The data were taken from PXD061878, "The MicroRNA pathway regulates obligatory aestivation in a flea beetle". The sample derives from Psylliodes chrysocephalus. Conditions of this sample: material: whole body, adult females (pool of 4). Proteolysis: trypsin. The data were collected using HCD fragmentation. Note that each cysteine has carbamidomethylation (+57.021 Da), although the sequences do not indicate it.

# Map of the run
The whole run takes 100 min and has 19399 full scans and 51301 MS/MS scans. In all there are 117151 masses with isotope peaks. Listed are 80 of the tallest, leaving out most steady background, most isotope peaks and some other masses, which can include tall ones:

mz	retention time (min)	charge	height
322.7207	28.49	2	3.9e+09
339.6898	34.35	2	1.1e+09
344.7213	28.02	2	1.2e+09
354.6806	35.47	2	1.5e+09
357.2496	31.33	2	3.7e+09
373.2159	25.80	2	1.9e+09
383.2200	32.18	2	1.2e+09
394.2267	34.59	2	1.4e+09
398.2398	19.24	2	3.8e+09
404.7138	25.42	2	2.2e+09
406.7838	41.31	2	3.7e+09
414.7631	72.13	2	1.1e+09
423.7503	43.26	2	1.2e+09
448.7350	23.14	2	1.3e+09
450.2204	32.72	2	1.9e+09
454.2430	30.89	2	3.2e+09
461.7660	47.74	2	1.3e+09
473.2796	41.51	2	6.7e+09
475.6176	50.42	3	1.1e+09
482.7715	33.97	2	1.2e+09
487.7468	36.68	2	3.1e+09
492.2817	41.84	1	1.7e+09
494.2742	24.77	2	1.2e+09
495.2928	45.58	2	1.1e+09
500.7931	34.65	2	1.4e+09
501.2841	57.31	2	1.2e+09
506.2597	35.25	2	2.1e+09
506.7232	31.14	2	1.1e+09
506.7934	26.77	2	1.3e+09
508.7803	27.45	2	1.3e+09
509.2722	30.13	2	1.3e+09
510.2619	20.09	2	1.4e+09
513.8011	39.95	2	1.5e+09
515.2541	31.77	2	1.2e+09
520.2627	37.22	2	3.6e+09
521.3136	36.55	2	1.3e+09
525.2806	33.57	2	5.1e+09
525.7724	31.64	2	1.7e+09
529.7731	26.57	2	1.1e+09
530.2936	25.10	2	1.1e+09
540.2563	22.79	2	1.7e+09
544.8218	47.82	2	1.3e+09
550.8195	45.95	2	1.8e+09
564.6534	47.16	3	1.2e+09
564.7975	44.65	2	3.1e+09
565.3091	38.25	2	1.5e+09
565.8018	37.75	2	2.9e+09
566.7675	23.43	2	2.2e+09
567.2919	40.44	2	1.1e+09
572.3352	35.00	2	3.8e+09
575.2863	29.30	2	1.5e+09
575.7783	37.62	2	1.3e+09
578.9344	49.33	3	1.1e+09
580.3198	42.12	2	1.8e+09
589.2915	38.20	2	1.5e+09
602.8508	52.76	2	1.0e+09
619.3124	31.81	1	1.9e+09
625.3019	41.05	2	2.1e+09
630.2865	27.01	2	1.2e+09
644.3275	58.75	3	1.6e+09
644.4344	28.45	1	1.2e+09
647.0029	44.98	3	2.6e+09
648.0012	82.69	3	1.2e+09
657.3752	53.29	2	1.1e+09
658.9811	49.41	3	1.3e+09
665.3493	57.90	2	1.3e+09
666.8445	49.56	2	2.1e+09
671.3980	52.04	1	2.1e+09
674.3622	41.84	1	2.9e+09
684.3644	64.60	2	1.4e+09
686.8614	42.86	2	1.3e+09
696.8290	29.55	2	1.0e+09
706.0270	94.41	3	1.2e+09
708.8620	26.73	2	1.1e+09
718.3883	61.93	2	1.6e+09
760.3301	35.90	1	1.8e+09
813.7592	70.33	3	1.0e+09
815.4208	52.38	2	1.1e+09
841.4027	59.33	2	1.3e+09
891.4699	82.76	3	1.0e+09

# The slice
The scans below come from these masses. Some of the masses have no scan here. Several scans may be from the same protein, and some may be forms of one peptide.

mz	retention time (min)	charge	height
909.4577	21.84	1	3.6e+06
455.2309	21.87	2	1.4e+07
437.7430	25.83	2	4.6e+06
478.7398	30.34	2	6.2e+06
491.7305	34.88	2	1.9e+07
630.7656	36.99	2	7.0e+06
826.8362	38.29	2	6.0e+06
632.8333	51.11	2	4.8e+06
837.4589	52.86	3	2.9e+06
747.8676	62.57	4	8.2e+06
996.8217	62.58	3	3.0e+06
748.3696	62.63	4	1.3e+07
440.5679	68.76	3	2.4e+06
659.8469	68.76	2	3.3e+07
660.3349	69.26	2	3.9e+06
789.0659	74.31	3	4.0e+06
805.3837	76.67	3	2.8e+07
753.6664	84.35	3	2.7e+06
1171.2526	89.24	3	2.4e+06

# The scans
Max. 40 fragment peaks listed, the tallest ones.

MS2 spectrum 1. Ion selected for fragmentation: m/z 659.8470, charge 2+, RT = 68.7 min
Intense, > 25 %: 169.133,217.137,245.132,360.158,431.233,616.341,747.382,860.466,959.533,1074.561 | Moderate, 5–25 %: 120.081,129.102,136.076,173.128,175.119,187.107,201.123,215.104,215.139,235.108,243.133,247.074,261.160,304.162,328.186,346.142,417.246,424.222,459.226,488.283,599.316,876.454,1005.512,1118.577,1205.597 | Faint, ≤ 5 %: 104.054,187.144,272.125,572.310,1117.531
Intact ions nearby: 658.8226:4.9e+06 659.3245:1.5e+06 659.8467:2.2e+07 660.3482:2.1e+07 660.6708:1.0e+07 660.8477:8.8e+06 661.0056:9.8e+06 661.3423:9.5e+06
Best hit: LMDVLMQAIER, probability 99%
Identified fragments: y1 +R (175.12) | y2 +E (304.16) | y3 +I (417.25) | y4 +A (488.28) | y5 +Q (616.34) | y6 +M (747.38) | y7 +L (860.47) | y8 +V (959.53) | y9 +D (1074.56) | y10 +M (1205.60) | b2 +LM (245.13) | b3 +D (360.16) | b4 +V (459.23) | b5 +L (572.31) | y5-NH3 (599.32) | a2 (217.14) | a4 (431.23) | int(DV-CO) (187.11) | int(DV) (215.10) | int(IE-CO) (215.14) | int(IE) (243.13) | int(MD) (247.07) | int(DVL) (328.19) | int(MDV) (346.14) | imm. M (104.05)

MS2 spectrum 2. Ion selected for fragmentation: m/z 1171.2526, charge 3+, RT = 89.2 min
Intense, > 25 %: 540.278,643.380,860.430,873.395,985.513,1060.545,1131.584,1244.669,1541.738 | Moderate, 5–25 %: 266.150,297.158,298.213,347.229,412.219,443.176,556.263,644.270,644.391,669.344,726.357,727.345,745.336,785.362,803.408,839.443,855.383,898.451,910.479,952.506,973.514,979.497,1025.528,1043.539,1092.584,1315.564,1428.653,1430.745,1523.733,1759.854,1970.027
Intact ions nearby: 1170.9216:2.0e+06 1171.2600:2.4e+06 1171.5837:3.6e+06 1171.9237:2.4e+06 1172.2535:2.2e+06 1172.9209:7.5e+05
Best hit: TEVDAQTGAPTDELIPSVQQWLASLGCPAQTVK isolated at M+1, probability 90%
Identified fragments: y3 +TVK (347.23) | y6 +PAQ (643.38) | y7 +C (803.41) | y8 +G (860.43) | y9 +L (973.51) | y10 +S (1060.55) | y11 +A (1131.58) | y12 +L (1244.67) | y13 +W (1430.75) | y18 (1970.03) | y18++ (985.51) | b7 (745.34) | b9 +GA (873.40) | b13 (1315.56) | b14 +L (1428.65) | b15 +I (1541.74) | b9-H2O (855.38) | b15-H2O (1523.73) | int(PAQ) (297.16) | int(PSVQ) (412.22) | int(PTDE) (443.18) | int(PSVQQ) (540.28) | int(PTDEL) (556.26) | int(PTDELI) (669.34) | int(PSVQQW) (726.36)

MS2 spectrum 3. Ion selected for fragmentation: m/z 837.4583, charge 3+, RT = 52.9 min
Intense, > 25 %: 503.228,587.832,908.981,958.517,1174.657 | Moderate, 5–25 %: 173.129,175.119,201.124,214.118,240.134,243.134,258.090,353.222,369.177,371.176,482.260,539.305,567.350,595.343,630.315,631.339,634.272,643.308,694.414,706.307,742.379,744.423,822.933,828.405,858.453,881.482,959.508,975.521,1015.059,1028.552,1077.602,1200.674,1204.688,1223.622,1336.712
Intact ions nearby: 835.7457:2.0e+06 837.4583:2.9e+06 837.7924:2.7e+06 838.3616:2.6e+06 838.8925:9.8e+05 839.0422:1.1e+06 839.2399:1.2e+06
Best hit: [-17.0265]-QKELLVTAGGENIPPVHIEQQVK, probability 99%
Identified fragments: y5 (631.34) | y6 +I (744.42) | y7 +H (881.48) | y9 +PV (1077.60) | y9++ (539.31) | y10 +P (1174.66) | y10++ (587.83) | y15++ (822.93) | y16++ +A (858.45) | y17++ +T (908.98) | y18++ +V (958.52) | y19++ +L (1015.06) | b2 +[-17.0265]-QK (240.13) | b3 +E (369.18) | b4 +L (482.26) | b5 +L (595.34) | b6 +V (694.41) | b12 (1223.62) | b13 +I (1336.71) | a5 (567.35) | int(VT-CO) (173.13) | int(VT) (201.12) | int(EL) (243.13)

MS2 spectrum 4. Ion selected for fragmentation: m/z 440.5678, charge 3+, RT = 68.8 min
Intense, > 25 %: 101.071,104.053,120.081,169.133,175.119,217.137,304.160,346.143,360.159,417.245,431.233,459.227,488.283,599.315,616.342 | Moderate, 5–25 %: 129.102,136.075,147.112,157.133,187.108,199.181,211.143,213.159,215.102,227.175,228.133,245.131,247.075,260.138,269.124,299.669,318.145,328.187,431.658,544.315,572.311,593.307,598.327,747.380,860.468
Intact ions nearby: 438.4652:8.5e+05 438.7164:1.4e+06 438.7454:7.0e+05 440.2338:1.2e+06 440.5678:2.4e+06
Best hit: LMDVLMQAIER isolated at M+1, probability 99%
Identified fragments: y1 +R (175.12) | y2 +E (304.16) | y3 +I (417.25) | y4 +A (488.28) | y5 +Q (616.34) | y6 +M (747.38) | y7 +L (860.47) | b2 +LM (245.13) | b3 +D (360.16) | b4 +V (459.23) | b5 +L (572.31) | y5-H2O (598.33) | y5-NH3 (599.32) | y5-H2O++ (299.67) | a2 (217.14) | a4 (431.23) | a5 (544.32) | int(DV-CO) (187.11) | int(VL) (213.16) | int(DV) (215.10) | int(MD) (247.08) | int(DVL) (328.19) | int(MDV) (346.14) | imm. Q (101.07) | imm. M (104.05)

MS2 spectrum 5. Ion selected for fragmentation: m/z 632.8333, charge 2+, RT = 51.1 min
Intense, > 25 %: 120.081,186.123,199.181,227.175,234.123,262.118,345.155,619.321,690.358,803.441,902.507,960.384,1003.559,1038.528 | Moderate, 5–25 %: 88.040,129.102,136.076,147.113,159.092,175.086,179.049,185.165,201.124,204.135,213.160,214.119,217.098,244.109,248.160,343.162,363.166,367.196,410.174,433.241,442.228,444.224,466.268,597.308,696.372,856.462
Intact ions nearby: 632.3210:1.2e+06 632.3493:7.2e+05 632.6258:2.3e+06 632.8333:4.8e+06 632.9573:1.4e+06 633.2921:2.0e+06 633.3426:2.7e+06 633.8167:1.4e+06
Best hit: NFTVLAWNATK, probability 90%
Identified fragments: y1 +K (147.11) | y2 +T (248.16) | y4 +NA (433.24) | y5 +W (619.32) | y6 +A (690.36) | y7 +L (803.44) | y8 +V (902.51) | y9 +T (1003.56) | b2 +NF (262.12) | b3 +T (363.17) | y1-H2O (129.10) | b2-H2O (244.11) | b3-H2O (345.16) | b4-H2O (444.22) | a2 (234.12) | int(VL-CO) (185.17) | int(TV) (201.12) | int(VL) (213.16) | imm. F (120.08) | imm. W (159.09)

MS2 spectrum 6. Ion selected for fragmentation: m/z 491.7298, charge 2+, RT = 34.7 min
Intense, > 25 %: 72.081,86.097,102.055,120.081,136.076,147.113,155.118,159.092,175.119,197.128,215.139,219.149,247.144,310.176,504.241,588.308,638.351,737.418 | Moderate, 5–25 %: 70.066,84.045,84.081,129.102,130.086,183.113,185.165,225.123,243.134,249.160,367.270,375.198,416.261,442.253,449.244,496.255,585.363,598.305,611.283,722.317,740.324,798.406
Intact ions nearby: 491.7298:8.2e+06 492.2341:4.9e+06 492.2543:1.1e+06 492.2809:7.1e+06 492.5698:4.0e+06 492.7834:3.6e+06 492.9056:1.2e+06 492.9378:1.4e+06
Best hit: ELEDWYK, probability 99%
Identified fragments: y1 +K (147.11) | y2 +Y (310.18) | y3 +W (496.26) | y4 +D (611.28) | y5 +E (740.32) | b2 +EL (243.13) | y1-H2O (129.10) | y1-NH3 (130.09) | y5-H2O (722.32) | b2-H2O (225.12) | a1 (102.06) | a2 (215.14) | imm. E-H2O (84.05) | imm. K-NH3 (84.08) | imm. L/I (86.10) | imm. Y (136.08) | imm. W (159.09)

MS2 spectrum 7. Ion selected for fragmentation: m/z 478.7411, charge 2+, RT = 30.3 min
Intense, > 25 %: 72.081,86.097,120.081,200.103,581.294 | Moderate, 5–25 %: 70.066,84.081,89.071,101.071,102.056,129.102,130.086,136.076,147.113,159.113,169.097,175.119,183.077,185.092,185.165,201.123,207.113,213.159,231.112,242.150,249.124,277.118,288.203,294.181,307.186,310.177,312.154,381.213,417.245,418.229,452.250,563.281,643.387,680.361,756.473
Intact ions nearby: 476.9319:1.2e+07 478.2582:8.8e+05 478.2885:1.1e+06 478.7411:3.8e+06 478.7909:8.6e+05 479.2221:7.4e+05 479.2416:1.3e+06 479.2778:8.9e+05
Best hit: EFVEASFK, probability 99%
Identified fragments: y1 +K (147.11) | y2 +F (294.18) | y3 +S (381.21) | y4 +A (452.25) | y5 +E (581.29) | y6 +V (680.36) | b2 +EF (277.12) | y1-H2O (129.10) | y1-NH3 (130.09) | y5-H2O (563.28) | a1 (102.06) | a2 (249.12) | imm. V (72.08) | imm. K-NH3 (84.08) | imm. F (120.08)

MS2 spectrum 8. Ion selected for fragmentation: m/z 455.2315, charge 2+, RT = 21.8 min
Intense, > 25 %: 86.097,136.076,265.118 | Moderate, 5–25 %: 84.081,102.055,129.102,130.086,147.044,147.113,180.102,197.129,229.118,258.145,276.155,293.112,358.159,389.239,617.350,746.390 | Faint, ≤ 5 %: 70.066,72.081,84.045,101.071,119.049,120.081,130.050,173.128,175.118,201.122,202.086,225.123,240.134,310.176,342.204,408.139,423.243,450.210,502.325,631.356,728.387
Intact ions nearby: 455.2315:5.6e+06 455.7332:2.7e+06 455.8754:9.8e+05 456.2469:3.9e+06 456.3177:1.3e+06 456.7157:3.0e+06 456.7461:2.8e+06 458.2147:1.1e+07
Best hit: YEDIIEK, probability 99%
Identified fragments: y1 +K (147.11) | y2 +E (276.16) | y3 +I (389.24) | y4 +I (502.33) | y5 +D (617.35) | y6 +E (746.39) | b2 +YE (293.11) | b3 +D (408.14) | y1-H2O (129.10) | y1-NH3 (130.09) | y2-H2O (258.15) | y6-H2O (728.39) | a2 (265.12) | int(DI-CO) (201.12) | int(DI) (229.12) | int(DII) (342.20) | int(EDI) (358.16) | imm. E-H2O (84.05) | imm. K-NH3 (84.08) | imm. L/I (86.10) | imm. E (102.06) | imm. Y (136.08)

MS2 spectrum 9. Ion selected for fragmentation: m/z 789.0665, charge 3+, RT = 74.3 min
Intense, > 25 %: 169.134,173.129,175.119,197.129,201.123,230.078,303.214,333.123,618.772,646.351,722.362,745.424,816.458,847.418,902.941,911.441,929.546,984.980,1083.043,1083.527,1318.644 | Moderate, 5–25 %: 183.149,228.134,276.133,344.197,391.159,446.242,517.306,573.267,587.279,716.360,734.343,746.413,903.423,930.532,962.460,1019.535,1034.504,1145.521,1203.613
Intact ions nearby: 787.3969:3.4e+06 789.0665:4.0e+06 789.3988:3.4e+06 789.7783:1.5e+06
Best hit: LSPVFQDFLDNCLAVEVDKR, probability 99%
Identified fragments: y1 +R (175.12) | y2 +K (303.21) | y4 +VD (517.31) | y5 +E (646.35) | y6 +V (745.42) | y7 +A (816.46) | y8 +L (929.55) | y10 +NC (1203.61) | y11 +D (1318.64) | y12++ +L (716.36) | y14++ +DF (847.42) | y15++ +Q (911.44) | y16++ +F (984.98) | y17++ +V (1034.50) | y18++ +P (1083.04) | y18+++ (722.36) | b2 +LS (201.12) | y15-NH3++ (902.94) | a2 (173.13) | int(PV-CO) (169.13) | int(PV) (197.13) | int(DN) (230.08) | int(FQ) (276.13) | int(PVF) (344.20) | int(FQD) (391.16) | int(PVFQD) (587.28)

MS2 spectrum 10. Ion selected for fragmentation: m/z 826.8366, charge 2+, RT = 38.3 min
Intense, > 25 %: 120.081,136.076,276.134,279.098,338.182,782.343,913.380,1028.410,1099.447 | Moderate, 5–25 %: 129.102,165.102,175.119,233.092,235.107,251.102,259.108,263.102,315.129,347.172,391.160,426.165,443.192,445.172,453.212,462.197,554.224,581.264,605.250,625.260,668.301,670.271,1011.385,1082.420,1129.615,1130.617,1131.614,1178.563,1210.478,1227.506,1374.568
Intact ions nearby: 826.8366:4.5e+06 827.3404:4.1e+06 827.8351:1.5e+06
Best hit: YDFQADMNSQDYR, probability 99%
Identified fragments: y1 +R (175.12) | y2 +Y (338.18) | y3 +D (453.21) | y4 +Q (581.26) | y5 +S (668.30) | y6 +N (782.34) | y7 +M (913.38) | y8 +D (1028.41) | y9 +A (1099.45) | y10 +Q (1227.51) | y11 +F (1374.57) | b2 +YD (279.10) | b3 +F (426.17) | b4 +Q (554.22) | b5 +A (625.26) | y8-NH3 (1011.39) | y9-NH3 (1082.42) | y10-NH3 (1210.48) | y10-H2O++ (605.25) | a2 (251.10) | int(DF-CO) (235.11) | int(DF) (263.10) | int(FQ) (276.13) | int(QAD) (315.13) | int(FQA) (347.17) | int(DFQ) (391.16) | int(DFQA) (462.20) | imm. F (120.08) | imm. Y (136.08)

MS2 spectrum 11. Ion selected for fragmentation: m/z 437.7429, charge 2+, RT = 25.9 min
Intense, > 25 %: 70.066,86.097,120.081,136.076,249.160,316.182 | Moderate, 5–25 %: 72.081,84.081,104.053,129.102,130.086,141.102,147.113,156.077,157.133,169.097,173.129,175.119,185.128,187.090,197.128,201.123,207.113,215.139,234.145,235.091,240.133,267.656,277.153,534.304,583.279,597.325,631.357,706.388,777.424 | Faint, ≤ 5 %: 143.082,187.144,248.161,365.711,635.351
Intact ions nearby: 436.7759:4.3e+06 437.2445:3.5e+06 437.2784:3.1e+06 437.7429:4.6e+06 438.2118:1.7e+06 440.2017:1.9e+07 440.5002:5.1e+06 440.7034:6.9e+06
Best hit: PAAEFLAR, probability 50%; else YLYSISK isolated at M+1, probability 10%
Identified fragments (best match): y1 +R (175.12) | y5 (635.35) | y6 +A (706.39) | y7 +A (777.42) | b2 +PA (169.10) | b3 +A (240.13) | a2 (141.10) | int(AA) (143.08) | int(LA-CO) (157.13) | int(LA) (185.13) | imm. P (70.07) | imm. L/I (86.10) | imm. F (120.08)

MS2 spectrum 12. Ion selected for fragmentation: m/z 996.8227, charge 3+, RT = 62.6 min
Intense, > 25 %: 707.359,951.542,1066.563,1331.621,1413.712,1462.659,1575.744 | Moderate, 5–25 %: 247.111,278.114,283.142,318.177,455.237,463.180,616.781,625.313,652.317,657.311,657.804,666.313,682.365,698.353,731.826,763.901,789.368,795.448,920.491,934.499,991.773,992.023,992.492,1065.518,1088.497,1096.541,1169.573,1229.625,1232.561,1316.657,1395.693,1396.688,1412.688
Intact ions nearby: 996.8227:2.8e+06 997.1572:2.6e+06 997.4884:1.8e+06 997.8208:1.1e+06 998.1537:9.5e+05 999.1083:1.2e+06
Best hit: YNTCLWLHSGVMLPSYDGVINLHGNK, probability 99%
Identified fragments: y3 +GNK (318.18) | y4 +H (455.24) | y6 +NL (682.37) | y7 +I (795.45) | y9 +GV (951.54) | y10 +D (1066.56) | y11 +Y (1229.63) | y12 +S (1316.66) | y13 +P (1413.71) | y13++ (707.36) | y14++ +L (763.90) | b2 +YN (278.11) | b8 (1088.50) | b10 +SG (1232.56) | b10++ (616.78) | b11 +V (1331.62) | b11++ (666.31) | b12 +M (1462.66) | b13 +L (1575.74) | y13-H2O (1395.69) | y13-NH3 (1396.69) | y13-H2O++ (698.35) | b11-H2O++ (657.31) | b11-NH3++ (657.80) | int(PSYD) (463.18)

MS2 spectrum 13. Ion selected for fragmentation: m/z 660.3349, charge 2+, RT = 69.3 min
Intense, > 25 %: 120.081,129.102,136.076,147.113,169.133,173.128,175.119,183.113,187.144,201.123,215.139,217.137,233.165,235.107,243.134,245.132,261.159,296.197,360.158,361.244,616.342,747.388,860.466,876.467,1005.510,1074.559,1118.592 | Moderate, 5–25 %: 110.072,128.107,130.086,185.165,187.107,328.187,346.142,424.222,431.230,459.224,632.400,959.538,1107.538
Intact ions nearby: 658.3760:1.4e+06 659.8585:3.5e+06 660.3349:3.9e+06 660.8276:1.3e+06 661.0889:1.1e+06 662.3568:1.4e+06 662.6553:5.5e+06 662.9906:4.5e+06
Best hit: unknown

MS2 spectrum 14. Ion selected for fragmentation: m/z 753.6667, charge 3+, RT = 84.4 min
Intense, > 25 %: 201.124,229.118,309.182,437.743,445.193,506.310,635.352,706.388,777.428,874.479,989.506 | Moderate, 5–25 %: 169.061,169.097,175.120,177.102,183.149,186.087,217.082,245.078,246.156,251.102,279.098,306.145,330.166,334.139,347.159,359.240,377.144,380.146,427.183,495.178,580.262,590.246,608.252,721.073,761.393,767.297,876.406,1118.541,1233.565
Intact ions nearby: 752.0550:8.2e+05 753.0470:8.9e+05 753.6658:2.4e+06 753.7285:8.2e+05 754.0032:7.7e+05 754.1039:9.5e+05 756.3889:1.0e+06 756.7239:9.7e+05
Best hit: [+42.0106]-SGFGDNFGTTDEDPAAEFLAR, probability 99%
Identified fragments: y1 +R (175.12) | y2 +A (246.16) | y3 +L (359.24) | y4 +F (506.31) | y5 +E (635.35) | y6 +A (706.39) | y7 +A (777.43) | y8 +P (874.48) | y8++ (437.74) | y9 +D (989.51) | y10 +E (1118.54) | y11 +D (1233.57) | b3 +[+42.0106]-SGF (334.14) | b7 (767.30) | b2-H2O (169.06) | a3 (306.15) | int(PA) (169.10) | int(TD) (217.08) | int(DE) (245.08) | int(DNF) (377.14)

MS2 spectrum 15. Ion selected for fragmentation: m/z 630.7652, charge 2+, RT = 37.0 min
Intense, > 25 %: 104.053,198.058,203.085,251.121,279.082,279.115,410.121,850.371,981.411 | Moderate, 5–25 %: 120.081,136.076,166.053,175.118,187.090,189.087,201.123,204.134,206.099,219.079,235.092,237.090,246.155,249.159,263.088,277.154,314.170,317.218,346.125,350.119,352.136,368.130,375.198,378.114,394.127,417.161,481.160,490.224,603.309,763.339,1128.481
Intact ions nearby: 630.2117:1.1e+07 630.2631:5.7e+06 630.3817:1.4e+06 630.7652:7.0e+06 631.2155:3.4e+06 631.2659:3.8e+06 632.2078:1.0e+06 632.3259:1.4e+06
Best hit: MFMSCIDEAR isolated at M+1, probability 99%
Identified fragments: y1 +R (175.12) | y2 +A (246.16) | y3 +E (375.20) | y4 +D (490.22) | y5 +I (603.31) | y6 +C (763.34) | y7 +S (850.37) | y8 +M (981.41) | y9 +F (1128.48) | b2 +MF (279.12) | a2 (251.12) | int(MS) (219.08) | imm. M (104.05) | imm. F (120.08)

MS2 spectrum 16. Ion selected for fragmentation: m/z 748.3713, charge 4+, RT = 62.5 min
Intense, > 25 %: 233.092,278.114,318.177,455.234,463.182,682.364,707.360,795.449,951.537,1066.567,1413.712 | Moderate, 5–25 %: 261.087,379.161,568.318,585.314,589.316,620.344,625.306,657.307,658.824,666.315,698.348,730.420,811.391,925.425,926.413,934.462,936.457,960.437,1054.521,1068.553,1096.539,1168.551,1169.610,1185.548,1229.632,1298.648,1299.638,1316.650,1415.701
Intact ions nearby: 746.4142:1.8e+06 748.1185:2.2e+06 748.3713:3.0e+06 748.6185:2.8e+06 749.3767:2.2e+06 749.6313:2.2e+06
Best hit: YNTCLWLHSGVMLPSYDGVINLHGNK isolated at M+2, probability 99%
Identified fragments: y3 +GNK (318.18) | y4 +H (455.23) | y5 +L (568.32) | y6 +N (682.36) | y7 +I (795.45) | y9 +GV (951.54) | y10 +D (1066.57) | y11 +Y (1229.63) | y12 +S (1316.65) | y13 +P (1413.71) | y13++ (707.36) | b2 +YN (278.11) | b3 +T (379.16) | b11++ (666.32) | y12-H2O (1298.65) | y12-NH3 (1299.64) | y13-H2O++ (698.35) | b2-NH3 (261.09) | b11-H2O++ (657.31) | int(PSYD) (463.18)

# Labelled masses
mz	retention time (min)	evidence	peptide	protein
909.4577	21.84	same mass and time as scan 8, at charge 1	YEDIIEK	long-chain-fatty-acid--CoA ligase (A0A9P0D114)
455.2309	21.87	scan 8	YEDIIEK	long-chain-fatty-acid--CoA ligase (A0A9P0D114)
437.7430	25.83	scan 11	PAAEFLAR (uncertain)	Clathrin light chain (A0A9P0CGU8), if the peptide is right
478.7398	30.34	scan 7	EFVEASFK	GDP-mannose 4,6-dehydratase (A0A9P0GD18)
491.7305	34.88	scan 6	ELEDWYK	Clathrin light chain (A0A9P0CGU8)
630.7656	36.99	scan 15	MFMSCIDEAR isolated at M+1	Uncharacterized protein (A0A9P0CIF9)
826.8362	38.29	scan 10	YDFQADMNSQDYR	Clathrin light chain (A0A9P0CGU8)
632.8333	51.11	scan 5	NFTVLAWNATK	Uncharacterized protein (A0A9P0CIF9)
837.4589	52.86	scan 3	[-17.0265]-QKELLVTAGGENIPPVHIEQQVK	long-chain-fatty-acid--CoA ligase (A0A9P0D114)
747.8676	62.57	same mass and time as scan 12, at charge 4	YNTCLWLHSGVMLPSYDGVINLHGNK	Uncharacterized protein (A0A9P0CIF9)
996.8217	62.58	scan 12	YNTCLWLHSGVMLPSYDGVINLHGNK	Uncharacterized protein (A0A9P0CIF9)
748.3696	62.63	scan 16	YNTCLWLHSGVMLPSYDGVINLHGNK isolated at M+2	Uncharacterized protein (A0A9P0CIF9)
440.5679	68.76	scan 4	LMDVLMQAIER isolated at M+1	long-chain-fatty-acid--CoA ligase (A0A9P0D114)
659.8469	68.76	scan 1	LMDVLMQAIER	long-chain-fatty-acid--CoA ligase (A0A9P0D114)
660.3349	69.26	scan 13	unassigned	-
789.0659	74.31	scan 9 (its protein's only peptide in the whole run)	LSPVFQDFLDNCLAVEVDKR	non-specific serine/threonine protein kinase (A0A9P0CM55) (rests on one peptide)
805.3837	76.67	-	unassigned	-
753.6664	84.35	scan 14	[+42.0106]-SGFGDNFGTTDEDPAAEFLAR	Clathrin light chain (A0A9P0CGU8)
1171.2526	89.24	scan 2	TEVDAQTGAPTDELIPSVQQWLASLGCPAQTVK isolated at M+1	long-chain-fatty-acid--CoA ligase (A0A9P0D114)

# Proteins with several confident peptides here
- Scans 1, 2, 3, 4 and 8: 4 peptides of long-chain-fatty-acid--CoA ligase (PSYICH_LOCUS13711, A0A9P0D114). These scans cover residues 559-581, 608-640, 651-661 and 705-711 of its 714 residues.
- Scans 5, 12, 15 and 16: 3 peptides of Uncharacterized protein (PSYICH_LOCUS1324, A0A9P0CIF9). These scans cover residues 69-94, 112-121 and 127-137 of its 150 residues.
- Scans 6, 10 and 14: 3 peptides of Clathrin light chain (PSYICH_LOCUS816, A0A9P0CGU8). These scans cover residues 2-22, 72-84 and 133-139 of its 212 residues. Scan 11 may belong here too.